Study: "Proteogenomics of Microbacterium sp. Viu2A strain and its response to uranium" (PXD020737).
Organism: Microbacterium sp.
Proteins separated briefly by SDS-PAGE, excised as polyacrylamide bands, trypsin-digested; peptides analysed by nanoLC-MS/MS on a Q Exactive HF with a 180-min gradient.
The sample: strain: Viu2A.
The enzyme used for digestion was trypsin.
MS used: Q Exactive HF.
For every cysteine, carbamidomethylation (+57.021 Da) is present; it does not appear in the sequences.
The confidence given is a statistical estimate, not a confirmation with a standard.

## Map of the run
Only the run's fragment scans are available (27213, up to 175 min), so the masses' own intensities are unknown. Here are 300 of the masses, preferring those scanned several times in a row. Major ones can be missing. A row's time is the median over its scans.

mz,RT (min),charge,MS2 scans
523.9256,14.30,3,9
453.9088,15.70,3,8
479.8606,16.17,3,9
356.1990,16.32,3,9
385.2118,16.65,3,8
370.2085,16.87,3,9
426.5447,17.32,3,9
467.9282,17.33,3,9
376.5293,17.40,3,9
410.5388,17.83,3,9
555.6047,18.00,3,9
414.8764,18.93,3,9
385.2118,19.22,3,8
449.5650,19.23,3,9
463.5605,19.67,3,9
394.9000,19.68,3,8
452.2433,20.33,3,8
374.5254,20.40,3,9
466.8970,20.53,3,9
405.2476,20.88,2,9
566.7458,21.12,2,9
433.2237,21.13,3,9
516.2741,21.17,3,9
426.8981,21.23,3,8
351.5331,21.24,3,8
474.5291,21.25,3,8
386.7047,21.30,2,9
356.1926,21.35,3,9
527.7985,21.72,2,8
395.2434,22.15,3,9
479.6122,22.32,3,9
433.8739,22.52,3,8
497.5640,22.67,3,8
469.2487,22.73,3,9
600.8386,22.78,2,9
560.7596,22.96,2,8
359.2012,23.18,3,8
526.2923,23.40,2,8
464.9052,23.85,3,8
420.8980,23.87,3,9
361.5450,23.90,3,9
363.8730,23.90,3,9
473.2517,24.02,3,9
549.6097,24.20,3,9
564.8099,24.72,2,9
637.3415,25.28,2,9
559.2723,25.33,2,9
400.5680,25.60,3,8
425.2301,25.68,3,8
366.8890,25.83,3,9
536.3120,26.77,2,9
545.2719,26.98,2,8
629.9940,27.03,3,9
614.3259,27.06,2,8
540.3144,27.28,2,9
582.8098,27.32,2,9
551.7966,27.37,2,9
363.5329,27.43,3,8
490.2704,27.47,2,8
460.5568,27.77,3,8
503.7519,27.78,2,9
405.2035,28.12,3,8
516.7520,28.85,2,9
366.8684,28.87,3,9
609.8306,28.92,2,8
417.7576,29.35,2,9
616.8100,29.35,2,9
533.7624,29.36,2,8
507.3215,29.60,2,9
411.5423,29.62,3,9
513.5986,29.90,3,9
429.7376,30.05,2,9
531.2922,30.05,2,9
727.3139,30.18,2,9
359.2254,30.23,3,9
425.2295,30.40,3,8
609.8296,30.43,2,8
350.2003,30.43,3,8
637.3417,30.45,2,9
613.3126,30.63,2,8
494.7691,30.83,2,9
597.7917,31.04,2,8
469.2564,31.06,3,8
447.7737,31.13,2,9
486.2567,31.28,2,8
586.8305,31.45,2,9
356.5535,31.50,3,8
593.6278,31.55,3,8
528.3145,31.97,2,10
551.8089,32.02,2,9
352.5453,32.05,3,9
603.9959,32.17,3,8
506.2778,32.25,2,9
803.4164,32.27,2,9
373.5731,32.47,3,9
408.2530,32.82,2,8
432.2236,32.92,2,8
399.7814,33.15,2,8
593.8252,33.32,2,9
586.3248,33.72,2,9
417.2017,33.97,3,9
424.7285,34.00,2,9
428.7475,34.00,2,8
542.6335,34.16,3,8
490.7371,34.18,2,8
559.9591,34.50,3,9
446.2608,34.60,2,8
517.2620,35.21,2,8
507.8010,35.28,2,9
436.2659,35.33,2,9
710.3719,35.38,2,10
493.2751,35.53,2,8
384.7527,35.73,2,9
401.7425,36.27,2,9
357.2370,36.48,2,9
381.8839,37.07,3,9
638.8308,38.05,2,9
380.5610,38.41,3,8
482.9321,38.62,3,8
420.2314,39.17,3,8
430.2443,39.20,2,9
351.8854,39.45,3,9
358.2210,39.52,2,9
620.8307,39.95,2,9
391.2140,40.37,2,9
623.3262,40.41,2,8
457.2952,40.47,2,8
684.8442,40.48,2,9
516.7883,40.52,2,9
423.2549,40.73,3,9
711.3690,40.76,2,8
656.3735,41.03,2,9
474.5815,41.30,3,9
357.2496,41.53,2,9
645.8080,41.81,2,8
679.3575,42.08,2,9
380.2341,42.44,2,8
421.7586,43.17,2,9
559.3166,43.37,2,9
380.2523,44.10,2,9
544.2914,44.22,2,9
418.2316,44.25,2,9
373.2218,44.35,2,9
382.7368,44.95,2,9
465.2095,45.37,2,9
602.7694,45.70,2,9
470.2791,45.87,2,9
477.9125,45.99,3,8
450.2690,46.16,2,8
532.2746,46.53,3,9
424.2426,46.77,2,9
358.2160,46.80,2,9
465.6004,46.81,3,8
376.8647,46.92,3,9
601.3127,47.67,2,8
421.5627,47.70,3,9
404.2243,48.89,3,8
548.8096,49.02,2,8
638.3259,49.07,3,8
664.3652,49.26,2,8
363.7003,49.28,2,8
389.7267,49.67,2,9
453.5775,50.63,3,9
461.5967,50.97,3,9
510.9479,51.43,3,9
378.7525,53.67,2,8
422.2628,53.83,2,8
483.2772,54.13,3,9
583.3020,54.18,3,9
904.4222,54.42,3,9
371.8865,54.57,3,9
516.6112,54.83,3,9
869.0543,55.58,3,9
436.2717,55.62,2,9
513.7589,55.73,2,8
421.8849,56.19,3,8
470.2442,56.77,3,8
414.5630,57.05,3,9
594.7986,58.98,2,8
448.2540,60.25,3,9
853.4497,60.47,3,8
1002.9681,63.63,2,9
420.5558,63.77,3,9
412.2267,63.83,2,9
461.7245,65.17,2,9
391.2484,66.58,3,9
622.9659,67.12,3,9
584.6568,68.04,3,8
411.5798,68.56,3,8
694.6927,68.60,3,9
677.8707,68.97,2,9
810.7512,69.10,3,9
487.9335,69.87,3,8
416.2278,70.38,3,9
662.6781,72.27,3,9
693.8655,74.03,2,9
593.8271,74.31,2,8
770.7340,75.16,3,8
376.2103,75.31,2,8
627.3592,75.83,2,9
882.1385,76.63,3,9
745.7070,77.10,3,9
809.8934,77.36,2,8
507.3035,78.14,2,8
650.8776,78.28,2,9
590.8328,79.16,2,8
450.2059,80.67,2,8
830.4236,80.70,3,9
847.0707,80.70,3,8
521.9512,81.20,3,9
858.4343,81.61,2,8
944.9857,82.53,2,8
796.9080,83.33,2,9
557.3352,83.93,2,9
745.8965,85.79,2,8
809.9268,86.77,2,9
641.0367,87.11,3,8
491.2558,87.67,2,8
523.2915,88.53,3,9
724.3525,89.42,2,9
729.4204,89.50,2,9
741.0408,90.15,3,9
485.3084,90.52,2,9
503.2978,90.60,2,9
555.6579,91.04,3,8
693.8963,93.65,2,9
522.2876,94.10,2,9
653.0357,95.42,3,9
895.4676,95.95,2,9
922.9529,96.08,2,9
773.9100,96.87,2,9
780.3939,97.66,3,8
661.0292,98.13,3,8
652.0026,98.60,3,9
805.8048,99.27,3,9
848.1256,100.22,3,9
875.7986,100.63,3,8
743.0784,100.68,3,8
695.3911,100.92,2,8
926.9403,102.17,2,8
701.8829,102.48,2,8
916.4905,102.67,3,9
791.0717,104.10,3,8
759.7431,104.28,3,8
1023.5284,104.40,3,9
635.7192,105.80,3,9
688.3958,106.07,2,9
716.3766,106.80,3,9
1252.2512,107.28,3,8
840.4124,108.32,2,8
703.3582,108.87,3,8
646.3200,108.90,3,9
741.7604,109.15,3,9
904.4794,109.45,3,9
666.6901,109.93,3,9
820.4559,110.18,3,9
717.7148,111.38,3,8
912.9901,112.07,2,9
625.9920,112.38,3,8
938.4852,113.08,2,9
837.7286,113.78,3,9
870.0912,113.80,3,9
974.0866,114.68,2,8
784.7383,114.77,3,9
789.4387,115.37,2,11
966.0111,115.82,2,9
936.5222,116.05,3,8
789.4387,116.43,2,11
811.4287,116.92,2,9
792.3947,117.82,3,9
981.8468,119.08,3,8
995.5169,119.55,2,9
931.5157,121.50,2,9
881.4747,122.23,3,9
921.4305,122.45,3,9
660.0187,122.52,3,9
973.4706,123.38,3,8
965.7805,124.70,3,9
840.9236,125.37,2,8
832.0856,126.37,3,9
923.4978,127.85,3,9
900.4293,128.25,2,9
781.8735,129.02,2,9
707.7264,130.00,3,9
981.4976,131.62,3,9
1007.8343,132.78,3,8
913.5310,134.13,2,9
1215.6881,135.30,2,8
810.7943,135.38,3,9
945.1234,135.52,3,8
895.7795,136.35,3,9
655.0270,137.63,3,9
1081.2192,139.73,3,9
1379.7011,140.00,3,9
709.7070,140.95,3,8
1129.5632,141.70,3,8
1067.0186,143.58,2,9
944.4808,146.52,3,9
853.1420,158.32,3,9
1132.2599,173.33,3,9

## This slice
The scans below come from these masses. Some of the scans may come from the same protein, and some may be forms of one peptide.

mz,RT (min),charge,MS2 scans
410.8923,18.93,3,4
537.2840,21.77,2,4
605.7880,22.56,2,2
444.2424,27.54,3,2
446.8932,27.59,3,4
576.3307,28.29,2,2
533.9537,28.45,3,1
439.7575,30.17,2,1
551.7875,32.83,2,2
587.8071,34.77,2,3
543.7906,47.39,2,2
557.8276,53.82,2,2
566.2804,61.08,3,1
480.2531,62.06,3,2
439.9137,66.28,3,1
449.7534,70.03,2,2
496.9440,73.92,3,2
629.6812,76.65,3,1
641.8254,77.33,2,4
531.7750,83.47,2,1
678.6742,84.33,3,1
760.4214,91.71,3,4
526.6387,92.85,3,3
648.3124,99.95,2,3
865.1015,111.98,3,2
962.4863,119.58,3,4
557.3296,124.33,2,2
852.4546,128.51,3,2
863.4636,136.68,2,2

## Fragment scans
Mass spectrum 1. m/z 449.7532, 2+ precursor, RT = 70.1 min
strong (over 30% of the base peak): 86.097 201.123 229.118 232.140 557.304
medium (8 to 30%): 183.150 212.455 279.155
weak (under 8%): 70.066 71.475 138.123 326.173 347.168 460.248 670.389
Interpretation: DLLPIDGR
ID confidence: 0.99
Not ruled out: none found
Interpreted peaks:
70.066  P immonium
86.097  L/I immonium
201.123  a2
229.118  b2
232.140  y2
279.155  y5²⁺
326.173  PID internal
347.168  y3
460.248  y4
557.304  y5
670.389  y6

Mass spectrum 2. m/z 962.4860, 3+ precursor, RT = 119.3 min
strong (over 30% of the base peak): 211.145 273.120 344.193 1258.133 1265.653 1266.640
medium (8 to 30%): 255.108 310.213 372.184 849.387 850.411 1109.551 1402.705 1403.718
Interpretation: ASNVPLVVEATDWTHGVFLGSNISSER
ID confidence: 0.60
Not ruled out: none found
Interpreted peaks:
211.145  PL internal
255.108  b3-H2O
273.120  b3
310.213  VPL internal
344.193  a4
372.184  b4
1109.551  y10
1265.653  y12
1402.705  y13
1403.718  y13 13C

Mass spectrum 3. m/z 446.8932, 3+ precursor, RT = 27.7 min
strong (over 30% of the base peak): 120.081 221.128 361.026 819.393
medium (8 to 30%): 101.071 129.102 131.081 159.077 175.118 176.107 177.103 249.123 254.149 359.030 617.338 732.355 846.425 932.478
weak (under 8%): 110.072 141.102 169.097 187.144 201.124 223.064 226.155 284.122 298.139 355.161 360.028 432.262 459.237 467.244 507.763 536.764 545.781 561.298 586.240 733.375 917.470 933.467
Interpretation: TFGTLSDGEQKR
ID confidence: 0.99
Not ruled out: none found
Interpreted peaks:
101.071  Q immonium
120.081  F immonium
131.081  GT-CO internal
159.077  GT internal
175.118  y1
201.124  LS internal
221.128  a2
249.123  b2
536.764  y10-H2O²⁺
545.781  y10²⁺
617.338  y5
732.355  y6
819.393  y7
932.478  y8

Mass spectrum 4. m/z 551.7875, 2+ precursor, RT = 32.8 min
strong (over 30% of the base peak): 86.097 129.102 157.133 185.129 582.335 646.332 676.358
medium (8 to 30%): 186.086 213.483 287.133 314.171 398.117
Interpretation: GQTGLPVQM(ox)R
ID confidence: 0.90
Not ruled out: none found
Interpreted peaks:
86.097  L/I immonium
186.086  b2
287.133  b3
582.335  y5-CH4SO
646.332  y5

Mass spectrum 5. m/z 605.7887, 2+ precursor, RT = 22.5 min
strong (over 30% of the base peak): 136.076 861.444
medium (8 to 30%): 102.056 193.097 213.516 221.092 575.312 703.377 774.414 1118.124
Interpretation: YGESAQAETVR
ID confidence: 0.99
Not ruled out: none found
Interpreted peaks:
102.056  E immonium
136.076  Y immonium
193.097  a2
221.092  b2
575.312  y5
703.377  y6
774.414  y7
861.444  y8

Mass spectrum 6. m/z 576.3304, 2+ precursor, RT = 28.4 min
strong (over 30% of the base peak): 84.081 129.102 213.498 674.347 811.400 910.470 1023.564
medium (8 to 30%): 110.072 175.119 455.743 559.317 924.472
Interpretation: KLVHDIAAER
ID confidence: 0.99
Not ruled out: none found
Interpreted peaks:
84.081  K-NH3 immonium
110.072  H immonium
175.119  y1
455.743  y8²⁺
559.317  y5
674.347  y6
811.400  y7
910.470  y8
1023.564  y9

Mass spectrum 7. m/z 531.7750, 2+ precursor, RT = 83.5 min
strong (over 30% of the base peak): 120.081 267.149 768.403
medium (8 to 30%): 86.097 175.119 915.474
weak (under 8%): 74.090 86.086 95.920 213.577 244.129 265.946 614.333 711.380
Interpretation: FFGPYLYR
ID confidence: 0.99
Not ruled out: none found
Interpreted peaks:
86.097  L/I immonium
120.081  F immonium
175.119  y1
267.149  a2
614.333  y4
711.380  y5
768.403  y6
915.474  y7

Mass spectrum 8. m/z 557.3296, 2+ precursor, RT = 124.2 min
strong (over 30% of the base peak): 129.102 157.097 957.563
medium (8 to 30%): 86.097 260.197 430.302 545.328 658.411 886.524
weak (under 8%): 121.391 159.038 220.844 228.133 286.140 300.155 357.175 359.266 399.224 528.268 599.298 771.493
Interpretation: GVADLLDAVLK
ID confidence: 0.99
Not ruled out: none found
Interpreted peaks:
86.097  L/I immonium
129.102  a2
157.097  b2
228.133  b3
260.197  y2
286.140  VAD internal
300.155  ADL internal
359.266  y3
399.224  VADL internal
430.302  y4
545.328  y5
658.411  y6
771.493  y7
886.524  y8
957.563  y9

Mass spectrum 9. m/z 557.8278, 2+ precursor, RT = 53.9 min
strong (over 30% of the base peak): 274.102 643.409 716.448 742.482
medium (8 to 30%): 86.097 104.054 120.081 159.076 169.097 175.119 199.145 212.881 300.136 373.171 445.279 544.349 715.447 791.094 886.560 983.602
Interpretation: TGDVVVVANIK
ID confidence: 0.99
Not ruled out: none found
Interpreted peaks:
86.097  L/I immonium
159.076  b2
199.145  VV internal
274.102  b3
373.171  b4
445.279  y4
544.349  y5
643.409  y6
742.482  y7

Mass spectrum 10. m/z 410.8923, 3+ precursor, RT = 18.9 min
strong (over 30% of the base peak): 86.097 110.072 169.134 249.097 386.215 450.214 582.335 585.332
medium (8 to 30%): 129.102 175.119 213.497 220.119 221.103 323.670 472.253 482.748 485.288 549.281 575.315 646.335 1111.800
Interpretation: KGQTGLPVQM(ox)R
ID confidence: 0.99
Not ruled out: none found
Interpreted peaks:
86.097  L/I immonium
175.119  y1
323.670  y5²⁺
386.215  y3-CH4SO
450.214  y3
472.253  b5
549.281  y4
582.335  y5-CH4SO
585.332  b6
646.335  y5

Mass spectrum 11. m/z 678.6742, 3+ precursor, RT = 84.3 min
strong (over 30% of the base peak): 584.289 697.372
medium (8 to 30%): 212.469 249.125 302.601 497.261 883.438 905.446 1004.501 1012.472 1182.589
Interpretation: EFDLHPLAVEDALSGHQR
ID confidence: 0.90
Not ruled out: none found
Interpreted peaks:
249.125  a2
497.261  y4
584.289  y5
697.372  y6
883.438  y8
905.446  b8-H2O
1004.501  b9-H2O
1012.472  y9
1182.589  y11

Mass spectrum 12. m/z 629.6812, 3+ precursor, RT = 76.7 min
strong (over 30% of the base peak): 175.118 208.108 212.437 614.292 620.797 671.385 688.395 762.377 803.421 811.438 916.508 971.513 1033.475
Interpretation: RVLTSGGASAAIDGIETLR
ID confidence: 0.90
Not ruled out: none found
Interpreted peaks:
175.118  y1
671.385  b7
688.395  y6
803.421  y7
811.438  b9-H2O
916.508  y8
971.513  b11

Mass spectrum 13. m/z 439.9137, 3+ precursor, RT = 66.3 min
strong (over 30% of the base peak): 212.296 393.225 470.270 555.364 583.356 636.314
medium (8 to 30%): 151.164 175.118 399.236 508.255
Interpretation: RIEALVGADAFR
ID confidence: 0.99
Not ruled out: none found
Interpreted peaks:
175.118  y1
393.225  y3
399.236  b3
470.270  b4
508.255  y4
555.364  a5
583.356  b5
636.314  y6

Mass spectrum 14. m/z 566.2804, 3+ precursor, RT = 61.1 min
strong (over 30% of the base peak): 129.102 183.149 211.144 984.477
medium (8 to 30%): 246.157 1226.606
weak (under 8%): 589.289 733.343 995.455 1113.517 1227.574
Interpretation: DTHRQLDEIIDDAR
ID confidence: 0.60
Not ruled out: none found
Interpreted peaks:
246.157  y2
589.289  y5
995.455  b8

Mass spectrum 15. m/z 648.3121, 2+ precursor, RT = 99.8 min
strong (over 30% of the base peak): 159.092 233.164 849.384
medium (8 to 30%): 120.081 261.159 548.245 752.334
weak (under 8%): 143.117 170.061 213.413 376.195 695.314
Interpretation: FLWPGFGDNSR
ID confidence: 0.99
Not ruled out: none found
Interpreted peaks:
120.081  F immonium
159.092  W immonium
233.164  a2
261.159  b2
376.195  y3
548.245  y5
695.314  y6
752.334  y7
849.384  y8

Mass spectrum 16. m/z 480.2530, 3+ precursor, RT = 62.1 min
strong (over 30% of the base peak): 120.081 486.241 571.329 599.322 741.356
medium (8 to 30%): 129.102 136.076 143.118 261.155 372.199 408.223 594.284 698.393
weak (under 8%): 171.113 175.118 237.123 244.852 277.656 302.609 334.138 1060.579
Interpretation: RSQNLVFGEFGGK
ID confidence: 0.99
Not ruled out: none found
Interpreted peaks:
120.081  F immonium
129.102  y1-H2O
261.155  y3
334.138  FGE internal
372.199  b3
408.223  y4
486.241  b4
571.329  a5
594.284  y6
599.322  b5
698.393  b6
741.356  y7

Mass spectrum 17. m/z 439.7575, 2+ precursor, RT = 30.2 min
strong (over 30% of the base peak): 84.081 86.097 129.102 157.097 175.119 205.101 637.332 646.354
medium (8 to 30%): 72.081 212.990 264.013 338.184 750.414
Interpretation: KLGIEYR
ID confidence: 0.99
Not ruled out: none found
Interpreted peaks:
84.081  K-NH3 immonium
86.097  L/I immonium
175.119  y1
338.184  y2
637.332  y5
750.414  y6

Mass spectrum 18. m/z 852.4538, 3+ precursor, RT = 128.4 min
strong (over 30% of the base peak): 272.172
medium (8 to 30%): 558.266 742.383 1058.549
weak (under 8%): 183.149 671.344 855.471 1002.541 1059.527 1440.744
Interpretation: STVDGTLRDLPLDGLFIAIGNDPR
ID confidence: 0.90
Not ruled out: none found
Interpreted peaks:
272.172  y2
558.266  y5
671.344  y6
742.383  y7
855.471  y8
1002.541  y9
1058.549  b10
1440.744  b14

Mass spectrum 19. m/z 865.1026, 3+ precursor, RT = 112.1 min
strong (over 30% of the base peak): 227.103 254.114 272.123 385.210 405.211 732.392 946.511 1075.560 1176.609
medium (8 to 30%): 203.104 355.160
Interpretation: TTSLPEFPAGEVSTTETIDLVTER
ID confidence: 0.90
Not ruled out: none found
Interpreted peaks:
203.104  b2
227.103  PE internal
272.123  b3-H2O
355.160  PAGE internal
385.210  b4-H2O
405.211  y3
732.392  y6
946.511  y8
1075.560  y9
1176.609  y10

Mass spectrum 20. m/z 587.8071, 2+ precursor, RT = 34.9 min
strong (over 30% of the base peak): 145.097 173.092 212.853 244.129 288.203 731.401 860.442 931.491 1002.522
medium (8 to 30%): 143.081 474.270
Interpretation: TAAAEGTVGELR
ID confidence: 0.99
Not ruled out: none found
Interpreted peaks:
143.081  AA internal
145.097  a2
173.092  b2
244.129  b3
288.203  y2
474.270  y4
731.401  y7
860.442  y8
931.491  y9
1002.522  y10

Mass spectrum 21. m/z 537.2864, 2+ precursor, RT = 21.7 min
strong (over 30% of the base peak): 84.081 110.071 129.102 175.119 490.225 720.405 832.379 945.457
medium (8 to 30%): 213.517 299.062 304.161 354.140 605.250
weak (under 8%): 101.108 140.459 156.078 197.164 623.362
Interpretation: KLNIDGEER
ID confidence: 0.90
Not ruled out: none found
Interpreted peaks:
84.081  K-NH3 immonium
101.108  a1
175.119  y1
304.161  y2
490.225  y4
605.250  y5
832.379  y7
945.457  y8

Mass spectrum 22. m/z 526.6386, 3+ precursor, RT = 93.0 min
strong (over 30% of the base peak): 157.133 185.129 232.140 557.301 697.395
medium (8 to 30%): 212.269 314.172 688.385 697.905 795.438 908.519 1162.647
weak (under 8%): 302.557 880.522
Relative to scan 1, the neutral mass is about 679.40 Da heavier. The peaks in common include that scan's y2 and y5. Shifted by that mass: scan 1's b2 to 908.519 (b8 here).
Interpretation: AIEIPRDLLPIDGR
ID confidence: 0.90
Not ruled out: none found
Interpreted peaks:
157.133  a2
185.129  b2
232.140  y2
314.172  b3
557.301  y5
688.385  y12-H2O²⁺
697.395  y12²⁺
795.438  b7
880.522  a8
908.519  b8

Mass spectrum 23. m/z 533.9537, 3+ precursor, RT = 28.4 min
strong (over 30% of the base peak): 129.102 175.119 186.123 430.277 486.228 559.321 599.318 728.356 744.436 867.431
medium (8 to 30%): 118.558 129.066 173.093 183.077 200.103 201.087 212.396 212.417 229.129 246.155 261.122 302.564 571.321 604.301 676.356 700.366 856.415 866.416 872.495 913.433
Interpretation: REEAIEQGKEAIAR
ID confidence: 0.99
Not ruled out: none found
Interpreted peaks:
173.093  EA-CO internal
175.119  y1
183.077  EA-H2O internal
186.123  GK internal
201.087  EA internal
229.129  y2-NH3
246.155  y2
430.277  y4
486.228  b4
559.321  y5
571.321  a5
599.318  b5
700.366  a6
728.356  b6
744.436  y7
856.415  b7
872.495  y8
913.433  b8

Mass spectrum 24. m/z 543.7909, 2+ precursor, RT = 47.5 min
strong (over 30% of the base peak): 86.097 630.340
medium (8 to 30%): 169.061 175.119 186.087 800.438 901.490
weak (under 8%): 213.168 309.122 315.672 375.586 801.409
Interpretation: GQTGLPVQMR
ID confidence: 0.90
Not ruled out: none found
Interpreted peaks:
86.097  L/I immonium
169.061  b2-NH3
175.119  y1
186.087  b2
315.672  y5²⁺
630.340  y5
800.438  y7
901.490  y8

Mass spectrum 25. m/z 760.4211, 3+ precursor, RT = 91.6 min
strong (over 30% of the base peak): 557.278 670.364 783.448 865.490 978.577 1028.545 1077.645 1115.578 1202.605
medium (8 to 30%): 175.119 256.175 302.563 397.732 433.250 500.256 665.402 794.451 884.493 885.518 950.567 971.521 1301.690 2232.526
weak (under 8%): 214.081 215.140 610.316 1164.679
Interpretation: VRPAQLEALVSSGSTILGTSHR
ID confidence: 0.99
Not ruled out: none found
Interpreted peaks:
175.119  y1
215.140  TI internal
256.175  b2
397.732  b7²⁺
433.250  b8²⁺
500.256  y4
557.278  y5
610.316  PAQLEA internal
665.402  b6
670.364  y6
783.448  y7
794.451  b7
865.490  b8
884.493  y8
971.521  y9
978.577  b9
1028.545  y10
1077.645  b10
1115.578  y11
1164.679  b11
1202.605  y12
1301.690  y13

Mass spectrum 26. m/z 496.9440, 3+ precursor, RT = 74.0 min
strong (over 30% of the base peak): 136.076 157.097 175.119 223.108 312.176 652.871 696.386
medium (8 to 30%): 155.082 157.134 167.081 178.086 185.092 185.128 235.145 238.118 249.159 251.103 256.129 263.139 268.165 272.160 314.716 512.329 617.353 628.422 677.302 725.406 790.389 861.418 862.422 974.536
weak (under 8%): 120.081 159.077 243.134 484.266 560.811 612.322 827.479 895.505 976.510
Interpretation: PSALEFTDVVVRR
ID confidence: 0.99
Not ruled out: none found
Interpreted peaks:
120.081  F immonium
157.097  a2
157.134  AL-CO internal
159.077  SA internal
167.081  b2-H2O
175.119  y1
185.092  b2
185.128  AL internal
238.118  b3-H2O
243.134  LE internal
256.129  b3
272.160  SAL internal
314.716  y5²⁺
512.329  y4-NH3
560.811  y9²⁺
617.353  y10²⁺
628.422  y5
652.871  y11²⁺
696.386  y12²⁺
827.479  y7-NH3
974.536  y8-NH3

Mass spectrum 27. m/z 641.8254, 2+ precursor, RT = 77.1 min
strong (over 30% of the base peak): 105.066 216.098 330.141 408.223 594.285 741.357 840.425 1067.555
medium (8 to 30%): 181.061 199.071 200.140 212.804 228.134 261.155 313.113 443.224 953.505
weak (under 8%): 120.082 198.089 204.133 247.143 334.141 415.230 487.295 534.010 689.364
Compared with scan 16, the neutral mass is about 156.10 Da lighter. The peaks in common include that scan's y3, y4, y6 and y7. Moved by the same mass: scan 16's b3 to 216.098 (b2 here), b4 to 330.141 (b3 here), b5 to 443.224 (b4 here).
Interpretation: SQNLVFGEFGGK
ID confidence: 0.99
Not ruled out: none found
Interpreted peaks:
120.082  F immonium
198.089  b2-H2O
199.071  b2-NH3
200.140  NL-CO internal
204.133  y2
216.098  b2
228.134  NL internal
247.143  VF internal
261.155  y3
313.113  b3-NH3
330.141  b3
334.141  FGE internal
408.223  y4
415.230  a4
443.224  b4
594.285  y6
689.364  b6
741.357  y7
840.425  y8
953.505  y9
1067.555  y10

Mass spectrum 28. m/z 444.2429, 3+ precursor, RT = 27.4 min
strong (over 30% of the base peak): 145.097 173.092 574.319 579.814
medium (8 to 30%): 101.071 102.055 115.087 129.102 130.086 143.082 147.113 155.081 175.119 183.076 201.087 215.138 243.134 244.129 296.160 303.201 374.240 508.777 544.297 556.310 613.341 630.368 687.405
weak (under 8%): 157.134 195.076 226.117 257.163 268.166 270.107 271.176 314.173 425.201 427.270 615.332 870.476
Relative to scan 20, this peptide measures about 156.11 Da heavier. Shared peaks include scan 20's b2 and b3. Moved by the same mass: that scan's y4 to 630.368 (y5 here).
Interpretation: TAAAEGTVGELRR
ID confidence: 0.99
Not ruled out: none found
Interpreted peaks:
102.055  E immonium
115.087  AA-CO internal
143.082  AA internal
145.097  a2
155.081  b2-H2O
173.092  b2
175.119  y1
215.138  EL-CO internal
226.117  b3-H2O
243.134  EL internal
244.129  b3
508.777  y9²⁺
544.297  y10²⁺
579.814  y11²⁺
613.341  y5-NH3
615.332  y12²⁺
630.368  y5
870.476  y8-NH3
Further peaks fit a co-eluting peptide: EALEAAGVK/2 at m/z 444.25, with y1 147.113, b2 201.087, y3 303.201, b3 314.173, y4 374.240, y6 574.319, y7 687.405

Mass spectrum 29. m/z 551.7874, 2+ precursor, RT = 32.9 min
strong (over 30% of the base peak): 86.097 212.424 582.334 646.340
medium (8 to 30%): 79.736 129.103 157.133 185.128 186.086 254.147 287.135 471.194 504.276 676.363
The same precursor as scan 4 and at about the same time. Shared peaks include scan 4's b2, b3 and y5.
Interpretation: GQTGLPVQM(ox)R
ID confidence: 0.90
Not ruled out: none found
Interpreted peaks:
86.097  L/I immonium
186.086  b2
287.135  b3
582.334  y5-CH4SO
646.340  y5

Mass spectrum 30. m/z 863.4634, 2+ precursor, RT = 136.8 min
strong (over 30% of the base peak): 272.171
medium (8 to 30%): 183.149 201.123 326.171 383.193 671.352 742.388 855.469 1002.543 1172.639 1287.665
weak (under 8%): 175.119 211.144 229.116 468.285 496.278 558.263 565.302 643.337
Compared with scan 18, this peptide measures about 829.43 Da lighter. Recurring here: scan 18's y2, y5, y6, y7, y8 and y9. Shifted by that mass: that scan's b10 to 229.116 (b2 here).
Interpretation: DLPLDGLFIAIGNDPR
ID confidence: 0.99
Not ruled out: none found
Interpreted peaks:
175.119  y1
183.149  LP-CO internal
201.123  a2
211.144  LP internal
229.116  b2
272.171  y2
326.171  b3
383.193  PLDG internal
496.278  PLDGL internal
558.263  y5
671.352  y6
742.388  y7
855.469  y8
1002.543  y9
1172.639  y11
1287.665  y12

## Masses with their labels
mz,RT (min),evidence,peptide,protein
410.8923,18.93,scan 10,KGQTGLPVQM(ox)R,coxB
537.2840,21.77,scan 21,KLNIDGEER,trxB
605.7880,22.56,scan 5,YGESAQAETVR,"Bifunctional (P)ppGpp synthetase/guanosine-3',5'-bis(Diphosphate) 3'-pyrophosphohydrolase (A0ACD4BAH1)"
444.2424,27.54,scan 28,TAAAEGTVGELRR,pckG
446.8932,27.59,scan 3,TFGTLSDGEQKR,ABC transporter ATP-binding protein (A0ACD4BAW6)
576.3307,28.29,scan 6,KLVHDIAAER,DNA-binding protein (A0ACD4B6Q7)
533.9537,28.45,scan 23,REEAIEQGKEAIAR,"Bifunctional (P)ppGpp synthetase/guanosine-3',5'-bis(Diphosphate) 3'-pyrophosphohydrolase (A0ACD4BAH1)"
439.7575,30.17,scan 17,KLGIEYR,purF
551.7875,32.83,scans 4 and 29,GQTGLPVQM(ox)R,coxB
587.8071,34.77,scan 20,TAAAEGTVGELR,pckG
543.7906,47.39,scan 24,GQTGLPVQMR,coxB
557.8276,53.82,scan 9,TGDVVVVANIK,Dehydrogenase (A0AAD3X0S0)
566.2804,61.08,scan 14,DTHRQLDEIIDDAR (uncertain),"DNA starvation/stationary phase protection protein (A0AAD3X3Y5), if the peptide is right"
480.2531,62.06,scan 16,RSQNLVFGEFGGK,phosphoserine transaminase (A0AAD3ZZJ2)
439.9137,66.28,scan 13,RIEALVGADAFR,alaS
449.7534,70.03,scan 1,DLLPIDGR,phosphoserine transaminase (A0AAD3ZZJ2)
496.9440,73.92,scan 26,PSALEFTDVVVRR,ABC transporter ATP-binding protein (A0ACD4BAW6)
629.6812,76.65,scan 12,RVLTSGGASAAIDGIETLR,cutC
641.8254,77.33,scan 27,SQNLVFGEFGGK,phosphoserine transaminase (A0AAD3ZZJ2)
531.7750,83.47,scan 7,FFGPYLYR,Aspartate aminotransferase family protein (A0AAD3X5C3)
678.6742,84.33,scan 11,EFDLHPLAVEDALSGHQR,Magnesium and cobalt transport protein CorA (A0ACD4B5Y4)
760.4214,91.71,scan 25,VRPAQLEALVSSGSTILGTSHR,phosphoserine transaminase (A0AAD3ZZJ2)
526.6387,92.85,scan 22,AIEIPRDLLPIDGR,phosphoserine transaminase (A0AAD3ZZJ2)
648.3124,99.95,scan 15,FLWPGFGDNSR,pckG
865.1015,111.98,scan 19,TTSLPEFPAGEVSTTETIDLVTER,DNA starvation/stationary phase protection protein (A0AAD3X3Y5)
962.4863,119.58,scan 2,ASNVPLVVEATDWTHGVFLGSNISSER (uncertain),"pckG, if the peptide is right"
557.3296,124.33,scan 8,GVADLLDAVLK,der
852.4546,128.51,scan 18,STVDGTLRDLPLDGLFIAIGNDPR,trxB
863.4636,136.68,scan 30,DLPLDGLFIAIGNDPR,trxB

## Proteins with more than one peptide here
- Scans 1, 16, 22, 25 and 27: 5 peptides of phosphoserine transaminase (F6W70_04055, A0AAD3ZZJ2, Microbacterium maritypicum). These scans cover residues 2-15, 23-44 and 93-105 of its 370 residues.
- Scans 3 and 26: 2 peptides of ABC transporter ATP-binding protein (NMQ05_08180, A0ACD4BAW6, Microbacterium maritypicum). These scans cover residues 2-14 and 140-151 of its 261 residues.
- Scans 4, 10, 24 and 29: 2 peptides of Cytochrome c oxidase subunit II (coxB, A0ACD4B9L5, Microbacterium maritypicum). These scans cover residues 84-94 of its 300 residues.
- Scans 5 and 23: 2 peptides of Bifunctional (P)ppGpp synthetase/guanosine-3',5'-bis(Diphosphate) 3'-pyrophosphohydrolase (NMQ05_08710, A0ACD4BAH1, Microbacterium maritypicum). These scans cover residues 134-144 and 509-522 of its 750 residues.
- Scans 15, 20 and 28: 3 peptides of Phosphoenolpyruvate carboxykinase [GTP] (pckG, A0AAD3X5A3, Microbacterium maritypicum). These scans cover residues 461-473 and 522-532 of its 620 residues. Scan 2 may belong here too.
- Scans 18, 21 and 30: 3 peptides of Thioredoxin reductase (trxB, A0AAD3X076, Microbacterium maritypicum). These scans cover residues 116-124 and 218-241 of its 326 residues.